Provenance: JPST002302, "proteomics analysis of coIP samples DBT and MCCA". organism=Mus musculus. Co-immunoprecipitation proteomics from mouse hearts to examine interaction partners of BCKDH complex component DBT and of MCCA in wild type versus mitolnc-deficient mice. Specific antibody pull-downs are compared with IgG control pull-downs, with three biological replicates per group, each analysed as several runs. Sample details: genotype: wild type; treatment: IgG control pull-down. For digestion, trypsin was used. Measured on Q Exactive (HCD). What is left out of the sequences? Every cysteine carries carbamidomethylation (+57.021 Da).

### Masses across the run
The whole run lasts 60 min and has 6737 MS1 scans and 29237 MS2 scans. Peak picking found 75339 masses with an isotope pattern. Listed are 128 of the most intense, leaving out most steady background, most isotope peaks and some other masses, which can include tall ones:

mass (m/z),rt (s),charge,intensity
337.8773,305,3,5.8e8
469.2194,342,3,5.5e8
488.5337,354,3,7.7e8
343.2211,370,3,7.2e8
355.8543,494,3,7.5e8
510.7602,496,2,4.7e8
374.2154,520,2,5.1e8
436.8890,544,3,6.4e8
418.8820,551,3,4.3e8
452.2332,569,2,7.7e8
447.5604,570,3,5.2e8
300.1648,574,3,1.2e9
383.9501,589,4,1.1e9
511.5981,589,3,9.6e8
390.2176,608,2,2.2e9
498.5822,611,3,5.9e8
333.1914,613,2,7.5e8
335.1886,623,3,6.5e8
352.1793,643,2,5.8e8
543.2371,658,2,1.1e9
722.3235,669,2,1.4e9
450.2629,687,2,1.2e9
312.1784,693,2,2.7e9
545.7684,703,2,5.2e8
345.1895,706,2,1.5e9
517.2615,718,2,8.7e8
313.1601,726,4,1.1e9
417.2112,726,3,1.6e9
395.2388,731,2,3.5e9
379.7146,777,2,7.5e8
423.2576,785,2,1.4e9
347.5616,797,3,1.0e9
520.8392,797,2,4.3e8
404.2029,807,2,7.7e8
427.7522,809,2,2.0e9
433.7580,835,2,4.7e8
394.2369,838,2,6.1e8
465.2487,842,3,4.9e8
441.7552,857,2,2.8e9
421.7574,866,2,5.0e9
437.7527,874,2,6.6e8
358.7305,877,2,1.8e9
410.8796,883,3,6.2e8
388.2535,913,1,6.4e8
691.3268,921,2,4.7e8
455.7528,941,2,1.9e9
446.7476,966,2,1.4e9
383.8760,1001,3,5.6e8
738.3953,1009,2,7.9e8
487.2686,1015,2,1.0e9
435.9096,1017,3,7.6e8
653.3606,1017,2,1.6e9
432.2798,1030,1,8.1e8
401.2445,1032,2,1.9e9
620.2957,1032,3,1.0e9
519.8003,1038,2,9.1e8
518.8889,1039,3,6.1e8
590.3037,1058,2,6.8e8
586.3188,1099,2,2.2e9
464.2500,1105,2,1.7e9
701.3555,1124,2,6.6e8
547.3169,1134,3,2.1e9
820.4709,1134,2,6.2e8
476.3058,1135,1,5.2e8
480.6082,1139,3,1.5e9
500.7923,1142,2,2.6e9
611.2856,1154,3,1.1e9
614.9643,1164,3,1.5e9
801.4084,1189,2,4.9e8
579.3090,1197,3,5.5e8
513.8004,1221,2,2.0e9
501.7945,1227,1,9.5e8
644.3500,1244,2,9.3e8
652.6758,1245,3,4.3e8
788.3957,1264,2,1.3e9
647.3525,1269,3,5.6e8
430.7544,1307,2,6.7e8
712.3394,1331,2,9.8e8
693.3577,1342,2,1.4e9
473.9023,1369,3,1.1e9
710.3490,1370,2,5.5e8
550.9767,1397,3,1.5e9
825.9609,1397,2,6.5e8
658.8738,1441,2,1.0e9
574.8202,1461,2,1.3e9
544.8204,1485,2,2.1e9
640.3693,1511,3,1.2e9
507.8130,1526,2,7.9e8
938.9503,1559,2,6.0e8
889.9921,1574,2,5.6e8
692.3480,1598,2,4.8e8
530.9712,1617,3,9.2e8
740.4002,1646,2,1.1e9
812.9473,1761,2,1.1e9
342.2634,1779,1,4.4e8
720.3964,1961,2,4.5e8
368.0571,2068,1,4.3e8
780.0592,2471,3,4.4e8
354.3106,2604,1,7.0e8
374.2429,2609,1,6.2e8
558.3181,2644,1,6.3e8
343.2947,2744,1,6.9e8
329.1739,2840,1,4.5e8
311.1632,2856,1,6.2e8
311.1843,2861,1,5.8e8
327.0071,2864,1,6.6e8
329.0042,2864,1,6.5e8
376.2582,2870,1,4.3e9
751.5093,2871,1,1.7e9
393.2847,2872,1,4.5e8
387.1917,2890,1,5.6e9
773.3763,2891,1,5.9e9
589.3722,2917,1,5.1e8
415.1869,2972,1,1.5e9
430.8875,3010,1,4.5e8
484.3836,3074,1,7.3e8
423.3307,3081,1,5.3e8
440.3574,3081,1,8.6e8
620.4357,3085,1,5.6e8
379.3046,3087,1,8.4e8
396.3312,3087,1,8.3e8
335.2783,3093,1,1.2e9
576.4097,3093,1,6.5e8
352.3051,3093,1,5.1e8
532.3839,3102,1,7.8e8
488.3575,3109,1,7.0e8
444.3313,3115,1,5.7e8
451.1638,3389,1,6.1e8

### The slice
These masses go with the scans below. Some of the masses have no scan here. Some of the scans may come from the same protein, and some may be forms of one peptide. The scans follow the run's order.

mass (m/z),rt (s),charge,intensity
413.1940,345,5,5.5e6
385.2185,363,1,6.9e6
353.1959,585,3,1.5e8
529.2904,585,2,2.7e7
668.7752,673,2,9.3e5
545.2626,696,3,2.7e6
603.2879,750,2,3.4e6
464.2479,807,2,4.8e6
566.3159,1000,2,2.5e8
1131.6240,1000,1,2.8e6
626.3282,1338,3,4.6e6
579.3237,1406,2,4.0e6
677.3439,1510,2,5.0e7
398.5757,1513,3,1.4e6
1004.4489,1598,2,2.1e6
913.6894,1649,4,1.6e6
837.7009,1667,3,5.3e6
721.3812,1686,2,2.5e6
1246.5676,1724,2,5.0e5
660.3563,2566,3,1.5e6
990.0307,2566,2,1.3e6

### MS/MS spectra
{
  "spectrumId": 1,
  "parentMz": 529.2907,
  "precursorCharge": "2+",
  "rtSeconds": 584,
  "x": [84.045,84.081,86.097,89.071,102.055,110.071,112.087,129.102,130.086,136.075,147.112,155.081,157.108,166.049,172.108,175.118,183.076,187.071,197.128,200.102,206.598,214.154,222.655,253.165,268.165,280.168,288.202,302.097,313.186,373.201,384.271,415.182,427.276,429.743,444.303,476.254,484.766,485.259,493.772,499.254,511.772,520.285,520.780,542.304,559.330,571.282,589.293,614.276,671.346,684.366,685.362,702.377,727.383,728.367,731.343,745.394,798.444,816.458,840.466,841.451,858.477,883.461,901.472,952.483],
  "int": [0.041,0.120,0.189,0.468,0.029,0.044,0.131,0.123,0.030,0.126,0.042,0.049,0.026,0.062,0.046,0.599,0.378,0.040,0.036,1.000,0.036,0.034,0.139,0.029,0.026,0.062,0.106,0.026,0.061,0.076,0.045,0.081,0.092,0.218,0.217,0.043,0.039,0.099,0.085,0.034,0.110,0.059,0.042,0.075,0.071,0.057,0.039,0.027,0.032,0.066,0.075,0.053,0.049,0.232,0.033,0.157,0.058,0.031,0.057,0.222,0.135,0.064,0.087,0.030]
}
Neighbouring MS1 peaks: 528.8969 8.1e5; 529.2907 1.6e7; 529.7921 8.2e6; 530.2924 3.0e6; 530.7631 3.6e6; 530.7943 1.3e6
Explained peaks: E-H2O immonium = 84.045, L/I immonium = 86.097, E immonium = 102.055, R-NH3 immonium = 112.087, y(1)-H2O = 157.108, a(2) = 172.108, y(1) = 175.118, b(2)-NH3 = 183.076, int. GE = 187.071, b(2) = 200.102, y(4)(2+) = 280.168, int. GED = 302.097, b(3) = 313.186, y(6)(2+) = 373.201, int. LGED = 415.182, y(3)-NH3 = 427.276, y(7)(2+) = 429.743, y(3) = 444.303, y(8)-H2O(2+) = 484.766, y(8)-NH3(2+) = 485.259, y(8)(2+) = 493.772, b(5) = 499.254, precursor-H2O(2+) = 520.285, precursor-NH3(2+) = 520.780, y(4)-NH3 = 542.304, y(4) = 559.330, b(6) = 614.276, y(5)-NH3 = 671.346, y(6)-H2O = 727.383, y(6)-NH3 = 728.367, y(6) = 745.394, y(7)-H2O = 840.466, y(7)-NH3 = 841.451, y(7) = 858.477, b(8) = 883.461
Proposed sequence: AQLGEDIRR, probability 99%
From: TFG protein (Tfg, Q9Z1A1)

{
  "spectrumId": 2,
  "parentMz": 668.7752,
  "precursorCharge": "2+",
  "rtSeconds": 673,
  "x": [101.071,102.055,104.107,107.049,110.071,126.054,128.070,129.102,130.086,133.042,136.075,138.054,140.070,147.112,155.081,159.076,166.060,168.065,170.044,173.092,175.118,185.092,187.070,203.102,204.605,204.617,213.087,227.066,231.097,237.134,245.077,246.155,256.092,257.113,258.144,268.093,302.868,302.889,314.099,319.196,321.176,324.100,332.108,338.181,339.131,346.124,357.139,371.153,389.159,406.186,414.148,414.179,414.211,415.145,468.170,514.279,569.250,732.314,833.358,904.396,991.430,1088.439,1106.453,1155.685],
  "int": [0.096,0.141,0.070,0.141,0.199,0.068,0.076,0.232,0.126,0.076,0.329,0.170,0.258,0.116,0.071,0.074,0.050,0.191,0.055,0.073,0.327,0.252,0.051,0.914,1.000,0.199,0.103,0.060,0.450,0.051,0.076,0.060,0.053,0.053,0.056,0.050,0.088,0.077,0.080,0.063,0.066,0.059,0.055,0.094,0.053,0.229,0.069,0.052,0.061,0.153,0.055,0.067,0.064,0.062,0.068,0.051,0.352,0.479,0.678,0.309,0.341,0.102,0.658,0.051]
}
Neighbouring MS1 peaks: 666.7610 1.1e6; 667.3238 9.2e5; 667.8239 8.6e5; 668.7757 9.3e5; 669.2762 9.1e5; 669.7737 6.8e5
Explained peaks: E immonium = 102.055, C(cam) immonium = 133.042, Y immonium = 136.075, int. AT-H2O = 155.081, int. SA = 159.076, int. AT = 173.092, y(1) = 175.118, a(2) = 203.102, b(2)-H2O = 213.087, int. ED-H2O = 227.066, b(2) = 231.097, int. ED = 245.077, y(2) = 246.155, int. EDS-H2O = 314.099, int. YC = 324.100, int. EDS = 332.108, b(3) = 346.124, y(3)-NH3 = 389.159, y(3) = 406.186, b(4)-H2O = 415.145, y(4) = 569.250, y(5) = 732.314, y(6) = 833.358, y(7) = 904.396, y(8) = 991.430, y(9)-H2O = 1088.439, y(9) = 1106.453
Proposed sequence: TEDSATYYCAR, probability 99%
From: a variant or close relative of Igh protein (Igh, I6L985)

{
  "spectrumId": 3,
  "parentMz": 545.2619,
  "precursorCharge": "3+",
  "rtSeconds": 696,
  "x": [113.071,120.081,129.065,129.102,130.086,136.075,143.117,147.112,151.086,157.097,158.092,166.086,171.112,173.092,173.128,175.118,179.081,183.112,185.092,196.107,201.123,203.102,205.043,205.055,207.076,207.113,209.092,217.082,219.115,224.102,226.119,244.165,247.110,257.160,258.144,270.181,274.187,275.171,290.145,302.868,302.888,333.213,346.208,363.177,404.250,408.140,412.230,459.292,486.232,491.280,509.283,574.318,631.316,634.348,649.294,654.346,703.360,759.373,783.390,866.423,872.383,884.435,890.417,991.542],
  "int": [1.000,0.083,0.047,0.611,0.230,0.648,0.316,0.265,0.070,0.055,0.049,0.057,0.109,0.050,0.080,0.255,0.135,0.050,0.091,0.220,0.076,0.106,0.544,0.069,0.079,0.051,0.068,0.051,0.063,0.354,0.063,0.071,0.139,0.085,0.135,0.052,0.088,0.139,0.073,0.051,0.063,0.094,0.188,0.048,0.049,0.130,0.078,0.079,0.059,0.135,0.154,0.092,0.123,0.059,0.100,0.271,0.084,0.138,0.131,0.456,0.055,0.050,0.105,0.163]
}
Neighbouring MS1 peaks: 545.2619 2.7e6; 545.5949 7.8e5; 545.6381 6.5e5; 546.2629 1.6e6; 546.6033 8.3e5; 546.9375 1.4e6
Explained peaks: b(2)-H2O(2+) = 113.071, y(1)-H2O = 129.102, y(1)-NH3 = 130.086, Y immonium = 136.075, y(1) = 147.112, b(2)-NH3 = 226.119, int. ASV = 258.144, y(3) = 333.213, y(4) = 404.250, b(5) = 486.232, y(5) = 491.280, b(6) = 649.294, y(6) = 654.346, y(7) = 783.390, y(8)-H2O = 866.423, y(8) = 884.435
Proposed sequence: NKAN[Deamidated]GYTTEYSASVK, probability 80% or N[Deamidated]KANGYTTEYSASVK, probability 10%
From: Igh protein (Igh, I6L985)

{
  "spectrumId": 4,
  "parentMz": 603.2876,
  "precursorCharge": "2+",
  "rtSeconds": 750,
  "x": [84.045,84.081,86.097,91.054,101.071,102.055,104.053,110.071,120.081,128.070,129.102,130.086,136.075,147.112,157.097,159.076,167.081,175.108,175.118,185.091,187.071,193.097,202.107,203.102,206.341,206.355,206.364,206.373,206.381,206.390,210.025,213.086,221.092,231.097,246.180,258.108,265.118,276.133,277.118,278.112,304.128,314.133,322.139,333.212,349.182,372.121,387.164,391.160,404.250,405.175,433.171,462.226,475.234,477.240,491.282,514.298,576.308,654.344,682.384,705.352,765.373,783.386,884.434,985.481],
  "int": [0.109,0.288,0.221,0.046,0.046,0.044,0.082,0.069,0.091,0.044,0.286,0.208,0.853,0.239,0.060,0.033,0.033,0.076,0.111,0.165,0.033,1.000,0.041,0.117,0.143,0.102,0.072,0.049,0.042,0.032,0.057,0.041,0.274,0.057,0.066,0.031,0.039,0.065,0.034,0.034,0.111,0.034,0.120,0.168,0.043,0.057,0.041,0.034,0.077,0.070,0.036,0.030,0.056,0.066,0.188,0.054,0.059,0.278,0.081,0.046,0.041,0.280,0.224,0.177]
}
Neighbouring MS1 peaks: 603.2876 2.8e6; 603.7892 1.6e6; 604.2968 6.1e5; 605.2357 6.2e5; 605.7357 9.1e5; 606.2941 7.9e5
Explained peaks: E-H2O immonium = 84.045, K-NH3 immonium = 84.081, E immonium = 102.055, y(1)-H2O = 129.102, y(1)-NH3 = 130.086, Y immonium = 136.075, y(1) = 147.112, int. SA = 159.076, int. TT-CO = 175.108, int. TT-H2O = 185.091, a(2) = 193.097, int. TT = 203.102, int. TE-H2O = 213.086, b(2) = 221.092, int. TE = 231.097, y(2) = 246.180, int. YT = 265.118, b(3)-H2O = 304.128, b(3) = 322.139, y(3) = 333.212, y(4) = 404.250, b(4)-H2O = 405.175, y(5) = 491.282, y(6) = 654.344, y(7)-H2O = 765.373, y(7) = 783.386, y(8) = 884.434, y(9) = 985.481
Proposed sequence: GYTTEYSASVK, probability 99%
From: Igh protein (Igh, I6L985)

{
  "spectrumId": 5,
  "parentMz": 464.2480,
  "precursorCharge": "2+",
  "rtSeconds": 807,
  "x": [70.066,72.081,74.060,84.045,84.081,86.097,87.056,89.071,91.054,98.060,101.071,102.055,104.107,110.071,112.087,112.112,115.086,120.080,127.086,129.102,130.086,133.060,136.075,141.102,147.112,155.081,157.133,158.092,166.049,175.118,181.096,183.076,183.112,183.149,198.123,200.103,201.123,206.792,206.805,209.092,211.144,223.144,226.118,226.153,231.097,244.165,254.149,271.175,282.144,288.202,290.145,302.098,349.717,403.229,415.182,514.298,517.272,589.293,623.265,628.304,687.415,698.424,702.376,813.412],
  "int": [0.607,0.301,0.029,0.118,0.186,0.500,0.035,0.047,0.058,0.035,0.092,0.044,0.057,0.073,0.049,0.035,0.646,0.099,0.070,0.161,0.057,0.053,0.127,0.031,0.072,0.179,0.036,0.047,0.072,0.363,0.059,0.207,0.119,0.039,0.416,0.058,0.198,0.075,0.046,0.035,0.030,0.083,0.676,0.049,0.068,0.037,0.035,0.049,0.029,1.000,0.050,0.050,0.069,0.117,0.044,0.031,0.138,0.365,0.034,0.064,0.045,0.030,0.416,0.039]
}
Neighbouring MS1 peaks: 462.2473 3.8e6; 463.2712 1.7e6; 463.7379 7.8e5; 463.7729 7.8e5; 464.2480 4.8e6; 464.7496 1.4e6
Explained peaks: a(1) = 70.066, E-H2O immonium = 84.045, L/I immonium = 86.097, b(1) = 98.060, Q immonium = 101.071, E immonium = 102.055, R-NH3 immonium = 112.087, y(1)-NH3 = 158.092, y(1) = 175.118, a(2) = 198.123, b(2)-NH3 = 209.092, b(2) = 226.118, y(2)-NH3 = 271.175, y(2) = 288.202, int. GED = 302.098, y(3) = 403.229, int. LGED = 415.182, y(5) = 589.293, b(6)-NH3 = 623.265, y(6) = 702.376, y(7)-NH3 = 813.412
Proposed sequence: [Delta:H(2)C(2)]-AQLGEDIR, probability 85% or none of these, probability 15%
From: TFG protein (Tfg, Q9Z1A1)

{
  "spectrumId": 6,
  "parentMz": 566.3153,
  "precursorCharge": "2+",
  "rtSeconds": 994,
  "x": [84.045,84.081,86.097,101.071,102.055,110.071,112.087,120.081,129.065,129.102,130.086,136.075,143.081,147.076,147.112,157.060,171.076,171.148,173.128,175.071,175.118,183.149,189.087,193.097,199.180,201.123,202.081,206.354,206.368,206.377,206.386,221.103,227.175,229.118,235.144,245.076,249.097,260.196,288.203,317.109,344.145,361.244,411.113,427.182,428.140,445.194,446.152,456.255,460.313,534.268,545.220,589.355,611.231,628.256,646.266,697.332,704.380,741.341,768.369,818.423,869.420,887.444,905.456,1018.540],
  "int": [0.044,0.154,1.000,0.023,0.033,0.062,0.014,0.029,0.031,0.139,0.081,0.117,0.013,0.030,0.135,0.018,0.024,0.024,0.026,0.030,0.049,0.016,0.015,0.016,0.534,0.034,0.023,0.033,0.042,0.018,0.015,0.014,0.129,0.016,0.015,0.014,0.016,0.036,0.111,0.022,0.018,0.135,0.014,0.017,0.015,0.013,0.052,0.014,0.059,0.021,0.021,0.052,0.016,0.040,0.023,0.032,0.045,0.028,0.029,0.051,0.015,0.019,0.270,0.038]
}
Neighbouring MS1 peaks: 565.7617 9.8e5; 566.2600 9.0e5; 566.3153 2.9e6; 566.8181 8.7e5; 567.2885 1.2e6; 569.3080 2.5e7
Explained peaks: E-H2O immonium = 84.045, K-NH3 immonium = 84.081, L/I immonium = 86.097, E immonium = 102.055, y(1)-H2O = 129.102, y(1)-NH3 = 130.086, y(1) = 147.112, int. LS-CO = 173.128, a(2) = 199.180, int. LS = 201.123, int. SN = 202.081, b(2) = 227.175, int. EV = 229.118, int. DE = 245.076, y(2) = 260.196, int. SND = 317.109, int. DEV = 344.145, y(3) = 361.244, int. DEVT = 445.194, int. SNDE = 446.152, y(4) = 460.313, y(5) = 589.355, y(6) = 704.380, y(7) = 818.423, y(8)-H2O = 887.444, y(8) = 905.456, y(9) = 1018.540
Proposed sequence: LLSNDEVTIK, probability 99%
From: TFG protein (Tfg, Q9Z1A1)
Probable second peptide in the scan: SSSTAYMDLR [z=2] - b(2) = 175.071, y(1) = 175.118, y(2) = 288.203, y(4) = 534.268, y(5) = 697.332, y(6) = 768.369, y(7) = 869.420

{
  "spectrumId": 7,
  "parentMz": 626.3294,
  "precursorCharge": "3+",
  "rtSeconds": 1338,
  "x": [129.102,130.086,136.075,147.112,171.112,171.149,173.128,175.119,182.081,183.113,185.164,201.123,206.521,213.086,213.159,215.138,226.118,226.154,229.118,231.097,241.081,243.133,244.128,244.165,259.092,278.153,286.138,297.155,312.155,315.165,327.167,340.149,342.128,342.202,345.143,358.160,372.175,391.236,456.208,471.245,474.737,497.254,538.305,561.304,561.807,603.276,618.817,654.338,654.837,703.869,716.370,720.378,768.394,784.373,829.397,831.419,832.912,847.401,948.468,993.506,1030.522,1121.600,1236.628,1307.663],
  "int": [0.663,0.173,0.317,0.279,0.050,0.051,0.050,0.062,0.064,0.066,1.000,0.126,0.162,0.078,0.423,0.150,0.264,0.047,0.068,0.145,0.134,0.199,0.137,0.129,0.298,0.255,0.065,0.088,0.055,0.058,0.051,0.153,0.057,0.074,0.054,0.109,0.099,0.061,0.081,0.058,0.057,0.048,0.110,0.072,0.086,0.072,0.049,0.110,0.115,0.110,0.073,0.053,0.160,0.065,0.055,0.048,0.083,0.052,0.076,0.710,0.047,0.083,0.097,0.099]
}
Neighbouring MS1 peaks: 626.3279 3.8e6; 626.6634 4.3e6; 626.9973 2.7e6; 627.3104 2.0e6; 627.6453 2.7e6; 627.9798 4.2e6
Explained peaks: y(1)-H2O = 129.102, y(1)-NH3 = 130.086, y(1) = 147.112, int. VA = 171.112, a(2) = 185.164, int. EV-CO = 201.123, int. TE-H2O = 213.086, b(2) = 213.159, int. LE-CO = 215.138, int. PQ = 226.118, int. KP = 226.154, int. EV = 229.118, int. TE = 231.097, int. EE-H2O = 241.081, int. LE = 243.133, int. DK = 244.128, int. EE = 259.092, y(2) = 278.153, int. VAD = 286.138, int. ADK = 315.165, int. PQT = 327.167, int. EEV-H2O = 340.149, b(3) = 342.202, int. EEV = 358.160, int. LEE = 372.175, y(3) = 391.236, int. PQTE = 456.208, b(4) = 471.245, y(8)(2+) = 497.254, y(4) = 538.305, y(9)(2+) = 561.304, y(9)(2+) iso1 = 561.807, int. PQTEF = 603.276, y(10)(2+) = 618.817, y(11)(2+) = 654.338, y(11)(2+) iso1 = 654.837, y(12)(2+) = 703.869, y(6) = 768.394, y(14)(2+) = 832.912, y(8) = 993.506, y(9) = 1121.600, y(10) = 1236.628, y(11) = 1307.663
Proposed sequence: VLEEVADKPQTEFLMK, probability 99%
From: Tripartite motif-containing protein 72 (Trim72, Q1XH17)

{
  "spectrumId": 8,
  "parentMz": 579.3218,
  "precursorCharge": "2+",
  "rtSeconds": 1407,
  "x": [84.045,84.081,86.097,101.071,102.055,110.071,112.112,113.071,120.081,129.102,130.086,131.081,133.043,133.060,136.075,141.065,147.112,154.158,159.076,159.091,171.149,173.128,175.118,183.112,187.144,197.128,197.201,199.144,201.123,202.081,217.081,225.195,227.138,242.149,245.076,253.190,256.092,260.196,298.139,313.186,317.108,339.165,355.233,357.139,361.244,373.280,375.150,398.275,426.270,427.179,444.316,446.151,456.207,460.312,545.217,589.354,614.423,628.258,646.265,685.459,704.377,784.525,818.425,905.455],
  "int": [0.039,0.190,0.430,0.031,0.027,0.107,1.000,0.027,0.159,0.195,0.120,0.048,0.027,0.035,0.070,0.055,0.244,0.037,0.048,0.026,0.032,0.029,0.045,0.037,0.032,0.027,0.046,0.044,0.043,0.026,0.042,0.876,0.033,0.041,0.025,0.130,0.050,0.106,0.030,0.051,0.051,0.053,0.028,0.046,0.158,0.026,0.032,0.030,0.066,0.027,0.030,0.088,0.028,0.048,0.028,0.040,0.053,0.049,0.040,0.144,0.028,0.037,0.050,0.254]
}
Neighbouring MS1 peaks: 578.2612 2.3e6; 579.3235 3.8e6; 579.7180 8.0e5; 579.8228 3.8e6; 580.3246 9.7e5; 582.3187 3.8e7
Against scan 6, the neutral mass is about 26.01 Da heavier. The peaks in common include scan 6's y(1), y(2), y(3), y(4), y(5), y(6), y(7) and y(8). Moved by the same mass: that scan's b(2) to 253.190.
Explained peaks: E-H2O immonium = 84.045, K-NH3 immonium = 84.081, L/I immonium = 86.097, E immonium = 102.055, a(1) = 112.112, y(1)-H2O = 129.102, y(1)-NH3 = 130.086, y(1) = 147.112, int. LS-CO = 173.128, int. LS-H2O = 183.112, int. LS = 201.123, int. SN = 202.081, int. DE-CO = 217.081, a(2) = 225.195, int. DE = 245.076, b(2) = 253.190, y(2) = 260.196, int. SND = 317.108, y(3) = 361.244, int. SNDE = 446.151, y(4) = 460.312, y(5) = 589.354, y(6) = 704.377, y(7) = 818.425, y(8) = 905.455
Proposed sequence: [Delta:H(2)C(2)]-LLSNDEVTIK, probability 90%
From: TFG protein (Tfg, Q9Z1A1)

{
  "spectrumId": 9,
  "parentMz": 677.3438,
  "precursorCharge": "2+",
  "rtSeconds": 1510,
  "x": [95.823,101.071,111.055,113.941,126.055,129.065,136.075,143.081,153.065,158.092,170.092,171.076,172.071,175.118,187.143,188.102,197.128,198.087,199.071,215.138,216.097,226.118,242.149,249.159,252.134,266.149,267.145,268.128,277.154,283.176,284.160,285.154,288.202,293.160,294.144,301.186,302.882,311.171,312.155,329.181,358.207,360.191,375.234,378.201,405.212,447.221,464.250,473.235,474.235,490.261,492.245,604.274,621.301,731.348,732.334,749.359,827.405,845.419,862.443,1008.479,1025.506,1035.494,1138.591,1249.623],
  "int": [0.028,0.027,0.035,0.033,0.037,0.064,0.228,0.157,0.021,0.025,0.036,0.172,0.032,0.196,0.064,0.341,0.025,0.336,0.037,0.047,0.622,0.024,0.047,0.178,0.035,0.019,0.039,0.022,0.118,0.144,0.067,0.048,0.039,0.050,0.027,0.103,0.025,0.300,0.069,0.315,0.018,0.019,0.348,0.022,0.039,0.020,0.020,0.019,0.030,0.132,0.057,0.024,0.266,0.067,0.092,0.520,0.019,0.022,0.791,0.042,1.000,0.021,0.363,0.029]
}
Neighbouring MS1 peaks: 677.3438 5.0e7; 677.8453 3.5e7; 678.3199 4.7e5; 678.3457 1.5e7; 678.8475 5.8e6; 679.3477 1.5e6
Explained peaks: Q immonium = 101.071, Y immonium = 136.075, y(1)-NH3 = 158.092, y(1) = 175.118, int. TL-CO = 187.143, a(2) = 188.102, int. TL-H2O = 197.128, b(2)-H2O = 198.087, b(2)-NH3 = 199.071, int. TL = 215.138, b(2) = 216.097, int. LQ = 242.149, int. LY-CO = 249.159, int. LY = 277.154, y(2) = 288.202, a(3) = 301.186, b(3)-H2O = 311.171, b(3)-NH3 = 312.155, b(3) = 329.181, y(3)-NH3 = 358.207, int. TLY-H2O = 360.191, y(3) = 375.234, int. TLY = 378.201, int. YLQ = 405.212, a(4) = 464.250, y(4)-NH3 = 473.235, b(4)-H2O = 474.235, y(4) = 490.261, b(4) = 492.245, y(5)-NH3 = 604.274, y(5) = 621.301, y(6)-H2O = 731.348, y(6)-NH3 = 732.334, y(6) = 749.359, y(7)-NH3 = 845.419, y(7) = 862.443, y(8)-NH3 = 1008.479, y(8) = 1025.506, y(9) = 1138.591
Proposed sequence: NTLYLQMS[Formyl]SLR, probability 90%
From: Igh protein (Igh, Q566J7)

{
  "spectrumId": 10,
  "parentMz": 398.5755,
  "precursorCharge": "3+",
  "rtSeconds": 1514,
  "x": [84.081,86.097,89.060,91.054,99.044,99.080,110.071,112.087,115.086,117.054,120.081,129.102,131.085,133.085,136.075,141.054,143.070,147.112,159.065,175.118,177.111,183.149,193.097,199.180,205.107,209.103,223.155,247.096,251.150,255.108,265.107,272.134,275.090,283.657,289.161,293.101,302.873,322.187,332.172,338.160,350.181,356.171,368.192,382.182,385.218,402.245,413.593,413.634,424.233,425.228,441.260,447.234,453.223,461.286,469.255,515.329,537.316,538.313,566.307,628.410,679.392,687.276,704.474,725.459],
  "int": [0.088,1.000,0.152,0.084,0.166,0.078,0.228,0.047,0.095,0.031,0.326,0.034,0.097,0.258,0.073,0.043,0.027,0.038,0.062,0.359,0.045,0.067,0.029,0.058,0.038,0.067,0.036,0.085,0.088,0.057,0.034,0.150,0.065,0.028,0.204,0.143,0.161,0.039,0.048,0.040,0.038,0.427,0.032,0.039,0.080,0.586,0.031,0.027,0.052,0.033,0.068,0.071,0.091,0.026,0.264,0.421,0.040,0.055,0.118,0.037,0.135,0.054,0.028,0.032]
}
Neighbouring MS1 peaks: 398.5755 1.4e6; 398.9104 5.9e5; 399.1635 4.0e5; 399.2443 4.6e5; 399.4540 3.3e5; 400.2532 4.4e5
Explained peaks: L/I immonium = 86.097, H immonium = 110.071, R-NH3 immonium = 112.087, F immonium = 120.081, y(1) = 175.118, int. AH = 209.103, int. HL-CO = 223.155, int. HL = 251.150, y(2)-NH3 = 272.134, b(5)(2+) = 283.657, y(2) = 289.161, int. AHL = 322.187, b(3)-H2O = 338.160, b(3) = 356.171, y(3)-NH3 = 385.218, y(3) = 402.245, a(4) = 441.260, int. HLPL = 461.286, b(4) = 469.255, y(4) = 515.329, a(5) = 538.313, b(5) = 566.307, y(5) = 628.410, b(6) = 679.392, y(6) = 725.459
Proposed sequence: FAHLPLLLNR, probability 99%
From: Nondiscriminating glutamyl-tRNA synthetase EARS2, mitochondrial (Ears2, Q9CXJ1)

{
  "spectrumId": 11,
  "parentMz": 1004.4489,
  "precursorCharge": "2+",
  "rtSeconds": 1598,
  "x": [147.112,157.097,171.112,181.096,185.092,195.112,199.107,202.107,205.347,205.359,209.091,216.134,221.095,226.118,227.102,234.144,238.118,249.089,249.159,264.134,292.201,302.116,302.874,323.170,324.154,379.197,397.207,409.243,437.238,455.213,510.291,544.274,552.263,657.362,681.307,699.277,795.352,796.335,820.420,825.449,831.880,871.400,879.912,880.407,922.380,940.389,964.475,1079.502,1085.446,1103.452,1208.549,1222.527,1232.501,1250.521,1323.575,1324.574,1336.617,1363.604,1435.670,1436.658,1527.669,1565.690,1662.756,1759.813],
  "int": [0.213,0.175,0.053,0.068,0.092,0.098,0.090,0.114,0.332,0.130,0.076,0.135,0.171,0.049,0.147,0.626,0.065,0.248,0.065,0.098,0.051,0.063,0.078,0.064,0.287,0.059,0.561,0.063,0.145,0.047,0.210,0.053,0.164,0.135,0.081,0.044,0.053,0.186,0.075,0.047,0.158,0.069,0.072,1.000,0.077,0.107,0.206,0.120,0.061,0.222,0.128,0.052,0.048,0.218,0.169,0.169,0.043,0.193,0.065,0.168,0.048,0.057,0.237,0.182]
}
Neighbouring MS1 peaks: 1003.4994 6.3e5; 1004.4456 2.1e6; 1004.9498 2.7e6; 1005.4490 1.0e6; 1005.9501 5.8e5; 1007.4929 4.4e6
Explained peaks: y(1) = 147.112, y(2)-H2O = 216.134, y(2) = 234.144, y(3)-H2O = 379.197, y(3) = 397.207, y(4) = 510.291, y(5) = 657.362, y(6) = 820.420, y(8) = 964.475, y(9) = 1079.502, y(10) = 1208.549, y(11) = 1323.575, y(11) iso1 = 1324.574
Proposed sequence: NTQPIMDT[Formyl]DGSYFIYSK, probability 85% or none of these, probability 15%
From: a variant or close relative of Igh protein (Igh, I6L985)

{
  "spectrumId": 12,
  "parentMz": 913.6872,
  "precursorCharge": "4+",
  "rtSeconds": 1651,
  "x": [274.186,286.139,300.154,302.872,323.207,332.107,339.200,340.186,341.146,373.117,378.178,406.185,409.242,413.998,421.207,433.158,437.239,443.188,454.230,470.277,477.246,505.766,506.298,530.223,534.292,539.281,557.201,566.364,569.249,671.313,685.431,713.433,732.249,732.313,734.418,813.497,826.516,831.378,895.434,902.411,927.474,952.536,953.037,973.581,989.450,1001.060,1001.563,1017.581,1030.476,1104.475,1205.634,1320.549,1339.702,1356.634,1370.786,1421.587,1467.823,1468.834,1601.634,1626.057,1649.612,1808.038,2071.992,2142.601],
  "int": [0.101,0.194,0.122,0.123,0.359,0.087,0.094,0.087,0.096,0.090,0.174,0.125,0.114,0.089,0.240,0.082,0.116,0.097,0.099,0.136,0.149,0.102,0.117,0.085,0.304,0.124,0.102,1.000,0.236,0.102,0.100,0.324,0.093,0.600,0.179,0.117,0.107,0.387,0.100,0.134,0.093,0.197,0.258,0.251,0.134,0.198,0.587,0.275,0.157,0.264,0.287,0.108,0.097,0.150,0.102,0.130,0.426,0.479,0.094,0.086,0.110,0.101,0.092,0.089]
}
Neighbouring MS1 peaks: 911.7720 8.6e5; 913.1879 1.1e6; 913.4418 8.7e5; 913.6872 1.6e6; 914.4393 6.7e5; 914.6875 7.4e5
Explained peaks: y(3) = 406.185, y(4) = 569.249, y(5) = 732.313, y(6) = 831.378, y(7) = 902.411, y(8) = 989.450, y(9) = 1104.475, y(11) = 1320.549, y(12) = 1421.587
Proposed sequence: SKATLTVDKSSTTAYM[Oxidation]QLSSLTSEDSAVYYCAR isolated at M+1, probability 35% or TKATLTVDKSSSTAYM[Oxidation]QLSSLTSEDSAVYYCAR isolated at M+1, probability 30% or DKATLTVDKSSSTAYMQLSSLTSEDSAVYYCAR isolated at M+3, probability 25%
More than one peptide fits the precursor and some of the fragments.

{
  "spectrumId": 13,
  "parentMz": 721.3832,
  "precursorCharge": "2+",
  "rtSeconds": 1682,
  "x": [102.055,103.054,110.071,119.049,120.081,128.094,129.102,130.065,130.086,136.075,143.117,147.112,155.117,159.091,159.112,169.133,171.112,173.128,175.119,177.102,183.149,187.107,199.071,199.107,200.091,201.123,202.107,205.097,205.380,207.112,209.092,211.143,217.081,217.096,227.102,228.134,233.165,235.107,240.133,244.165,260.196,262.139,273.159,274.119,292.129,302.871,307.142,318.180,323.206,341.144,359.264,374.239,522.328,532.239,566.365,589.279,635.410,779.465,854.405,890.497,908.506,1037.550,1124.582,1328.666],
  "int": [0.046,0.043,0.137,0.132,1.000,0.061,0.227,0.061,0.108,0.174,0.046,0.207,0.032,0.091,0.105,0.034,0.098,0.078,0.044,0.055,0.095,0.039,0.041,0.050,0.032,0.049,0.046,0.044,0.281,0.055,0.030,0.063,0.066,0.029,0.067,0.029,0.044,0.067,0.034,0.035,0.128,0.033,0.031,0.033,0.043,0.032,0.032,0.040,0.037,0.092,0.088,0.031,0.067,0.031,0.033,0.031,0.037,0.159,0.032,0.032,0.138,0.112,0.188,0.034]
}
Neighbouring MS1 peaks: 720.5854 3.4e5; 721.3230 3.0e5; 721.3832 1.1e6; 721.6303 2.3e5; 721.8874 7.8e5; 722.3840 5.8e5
Explained peaks: E immonium = 102.055, F immonium = 120.081, y(1)-H2O = 129.102, y(1)-NH3 = 130.086, Y immonium = 136.075, a(2) = 143.117, y(1) = 147.112, b(2) = 171.112, int. SL-CO = 173.128, int. GF-CO = 177.102, int. SE-H2O = 199.071, int. SL = 201.123, int. GF = 205.097, int. FS-CO = 207.112, int. SE = 217.081, int. FS-H2O = 217.096, int. FS = 235.107, y(2) = 260.196, int. GFS-H2O = 274.119, int. GFS = 292.129, b(3) = 318.180, y(3) = 359.264, y(4) = 522.328, y(5) = 635.410, y(7) = 779.465, y(8)-H2O = 890.497, y(8) = 908.506, y(9) = 1037.550, y(10) = 1124.582, y(12) = 1328.666
Proposed sequence: LGFSEEGSLYVLK, probability 99%
From: Calsequestrin-2 (Casq2, O09161)

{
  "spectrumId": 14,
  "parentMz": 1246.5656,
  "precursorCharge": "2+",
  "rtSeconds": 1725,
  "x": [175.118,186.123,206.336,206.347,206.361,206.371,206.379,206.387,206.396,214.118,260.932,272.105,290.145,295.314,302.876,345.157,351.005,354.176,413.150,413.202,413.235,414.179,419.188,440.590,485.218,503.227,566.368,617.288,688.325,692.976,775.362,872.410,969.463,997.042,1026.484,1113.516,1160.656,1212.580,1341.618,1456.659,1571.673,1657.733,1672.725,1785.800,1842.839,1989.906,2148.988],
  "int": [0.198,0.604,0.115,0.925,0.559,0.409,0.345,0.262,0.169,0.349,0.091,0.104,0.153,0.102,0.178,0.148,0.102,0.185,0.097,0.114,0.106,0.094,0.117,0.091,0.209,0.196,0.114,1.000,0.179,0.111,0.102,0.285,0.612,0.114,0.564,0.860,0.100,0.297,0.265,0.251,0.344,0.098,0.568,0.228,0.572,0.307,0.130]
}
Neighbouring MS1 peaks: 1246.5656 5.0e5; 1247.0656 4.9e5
Explained peaks: y(1) = 175.118, a(2) = 186.123, b(2) = 214.118, y(2) = 290.145, b(3) = 345.157, b(4)-H2O = 414.179, y(3) = 419.188, b(5)-H2O = 485.218, b(5) = 503.227, y(5) = 617.288, y(6) = 688.325, y(7) = 775.362, y(8) = 872.410, y(9) = 969.463, y(10) = 1026.484, y(11) = 1113.516, y(12) = 1212.580, y(13) = 1341.618, y(14) = 1456.659, y(15) = 1571.673, y(16) = 1672.725, y(17) = 1785.800, y(18) = 1842.839, y(19) = 1989.906
Proposed sequence: NVMSAFGLTDDQ[Deamidated]VSGPPSAPTEDR, probability 99%
From: TFG protein (Tfg, Q9Z1A1)

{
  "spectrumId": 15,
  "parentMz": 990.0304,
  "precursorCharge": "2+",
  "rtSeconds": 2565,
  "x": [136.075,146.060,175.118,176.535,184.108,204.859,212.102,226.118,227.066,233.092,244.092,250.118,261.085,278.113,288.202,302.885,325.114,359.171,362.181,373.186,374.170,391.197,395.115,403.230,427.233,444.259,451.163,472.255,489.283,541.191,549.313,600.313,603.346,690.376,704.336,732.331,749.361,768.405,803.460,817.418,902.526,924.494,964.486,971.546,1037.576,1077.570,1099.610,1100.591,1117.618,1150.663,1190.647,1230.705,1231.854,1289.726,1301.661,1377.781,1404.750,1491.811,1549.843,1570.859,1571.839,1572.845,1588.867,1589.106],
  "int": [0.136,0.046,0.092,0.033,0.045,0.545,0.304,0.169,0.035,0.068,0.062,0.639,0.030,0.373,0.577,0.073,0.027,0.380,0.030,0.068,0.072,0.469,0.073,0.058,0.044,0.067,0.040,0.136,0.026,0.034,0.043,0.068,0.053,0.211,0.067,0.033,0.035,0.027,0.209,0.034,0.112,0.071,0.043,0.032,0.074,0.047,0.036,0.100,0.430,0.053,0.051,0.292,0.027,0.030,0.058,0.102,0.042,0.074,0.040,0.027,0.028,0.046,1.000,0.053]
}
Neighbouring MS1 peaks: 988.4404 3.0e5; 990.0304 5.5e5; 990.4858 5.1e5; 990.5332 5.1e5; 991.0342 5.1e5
Explained peaks: Y immonium = 136.075, y(1) = 175.118, int. PN-CO = 184.108, int. PN = 212.102, a(2) = 250.118, b(2)-NH3 = 261.085, b(2) = 278.113, y(2) = 288.202, int. PNF = 359.171, b(3)-H2O = 373.186, b(3)-NH3 = 374.170, b(3) = 391.197, y(3) = 403.230, int. LPNF = 472.255, int. PNFIQ = 600.313, y(5) = 603.346, y(6) = 690.376, b(6)-NH3 = 732.331, b(6) = 749.361, y(7) = 803.460, y(8) = 902.526, y(16)-NH3(2+) = 924.494, y(9)-H2O = 971.546, y(10)-H2O = 1099.610, y(10)-NH3 = 1100.591, y(10) = 1117.618, y(11) = 1230.705, y(12) = 1377.781, y(13) = 1491.811, y(14)-H2O = 1570.859, y(14)-NH3 = 1571.839, y(14)-NH3 iso1 = 1572.845, y(14) = 1588.867
Proposed sequence: NYLPNFIQSVLSSIDLR, probability 99%
From: Phosphoglucomutase-like protein 5 (Pgm5, Q8BZF8)

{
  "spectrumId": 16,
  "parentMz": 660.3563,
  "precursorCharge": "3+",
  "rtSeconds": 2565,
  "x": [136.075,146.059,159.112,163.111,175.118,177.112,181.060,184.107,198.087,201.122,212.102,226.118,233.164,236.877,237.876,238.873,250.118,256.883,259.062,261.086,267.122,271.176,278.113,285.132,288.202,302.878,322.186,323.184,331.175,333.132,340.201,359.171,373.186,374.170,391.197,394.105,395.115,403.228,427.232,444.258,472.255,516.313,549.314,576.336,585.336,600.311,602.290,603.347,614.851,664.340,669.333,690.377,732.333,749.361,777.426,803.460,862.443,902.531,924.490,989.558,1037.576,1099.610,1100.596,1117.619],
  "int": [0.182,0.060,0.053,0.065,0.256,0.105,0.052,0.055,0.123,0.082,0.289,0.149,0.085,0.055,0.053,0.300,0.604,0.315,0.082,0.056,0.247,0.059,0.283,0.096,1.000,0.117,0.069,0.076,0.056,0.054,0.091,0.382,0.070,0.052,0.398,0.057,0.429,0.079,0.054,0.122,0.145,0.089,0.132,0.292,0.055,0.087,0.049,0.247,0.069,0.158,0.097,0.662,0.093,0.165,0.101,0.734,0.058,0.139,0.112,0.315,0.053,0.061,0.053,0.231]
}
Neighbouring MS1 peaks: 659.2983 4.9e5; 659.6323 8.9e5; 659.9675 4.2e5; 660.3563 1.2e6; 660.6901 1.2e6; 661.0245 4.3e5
Same neutral mass as scan 15, at another charge and at about the same time. Shared peaks include that scan's y(1), y(2), y(3), y(5), y(6), y(7), y(8) and y(10).
Explained peaks: Y immonium = 136.075, y(1) = 175.118, int. PN-CO = 184.107, int. LS = 201.122, int. PN = 212.102, a(2) = 250.118, b(2)-NH3 = 261.086, y(2)-NH3 = 271.176, b(2) = 278.113, y(2) = 288.202, int. PNF = 359.171, b(3)-H2O = 373.186, b(3)-NH3 = 374.170, b(3) = 391.197, y(3) = 403.228, int. LPNF = 472.255, y(4) = 516.313, y(5)-H2O = 585.336, int. PNFIQ = 600.311, b(5) = 602.290, y(5) = 603.347, y(6) = 690.377, b(6)-NH3 = 732.333, b(6) = 749.361, y(7) = 803.460, b(7) = 862.443, y(8) = 902.531, y(16)-NH3(2+) = 924.490, y(9) = 989.558, y(10)-H2O = 1099.610, y(10)-NH3 = 1100.596, y(10) = 1117.619
Proposed sequence: NYLPNFIQSVLSSIDLR, probability 99%
From: Phosphoglucomutase-like protein 5 (Pgm5, Q8BZF8)

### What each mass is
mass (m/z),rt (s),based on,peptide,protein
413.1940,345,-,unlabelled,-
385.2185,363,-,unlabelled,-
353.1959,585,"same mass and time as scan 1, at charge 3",AQLGEDIRR,Tfg
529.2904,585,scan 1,AQLGEDIRR,Tfg
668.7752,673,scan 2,TEDSATYYCAR,a variant or close relative of Igh
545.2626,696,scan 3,NKAN[Deamidated]GYTTEYSASVK (uncertain),Igh
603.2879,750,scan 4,GYTTEYSASVK,Igh
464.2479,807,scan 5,[Delta:H(2)C(2)]-AQLGEDIR,Tfg
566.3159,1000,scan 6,LLSNDEVTIK,Tfg
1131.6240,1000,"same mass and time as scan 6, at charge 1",LLSNDEVTIK,Tfg
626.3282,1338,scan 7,VLEEVADKPQTEFLMK,Trim72
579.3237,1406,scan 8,[Delta:H(2)C(2)]-LLSNDEVTIK,Tfg
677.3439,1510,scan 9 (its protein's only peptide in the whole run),NTLYLQMS[Formyl]SLR,Igh (rests on one peptide)
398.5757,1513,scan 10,FAHLPLLLNR,Ears2
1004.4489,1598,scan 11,NTQPIMDT[Formyl]DGSYFIYSK,a variant or close relative of Igh
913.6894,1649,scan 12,SKATLTVDKSSTTAYM[Oxidation]QLSSLTSEDSAVYYCAR isolated at M+1 (only a guess),-
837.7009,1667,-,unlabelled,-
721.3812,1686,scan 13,LGFSEEGSLYVLK,Casq2
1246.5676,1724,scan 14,NVMSAFGLTDDQ[Deamidated]VSGPPSAPTEDR,Tfg
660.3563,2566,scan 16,NYLPNFIQSVLSSIDLR,Pgm5
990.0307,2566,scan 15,NYLPNFIQSVLSSIDLR,Pgm5

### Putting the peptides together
- Scans 1, 5, 6, 8 and 14: 4 peptides of TFG protein (Tfg, Q9Z1A1). These scans cover residues 15-23, 48-57 and 181-204 of its 397 residues.
- Scans 2, 3, 4 and 11: 4 peptides of Igh protein (Igh, I6L985) or of its close relatives.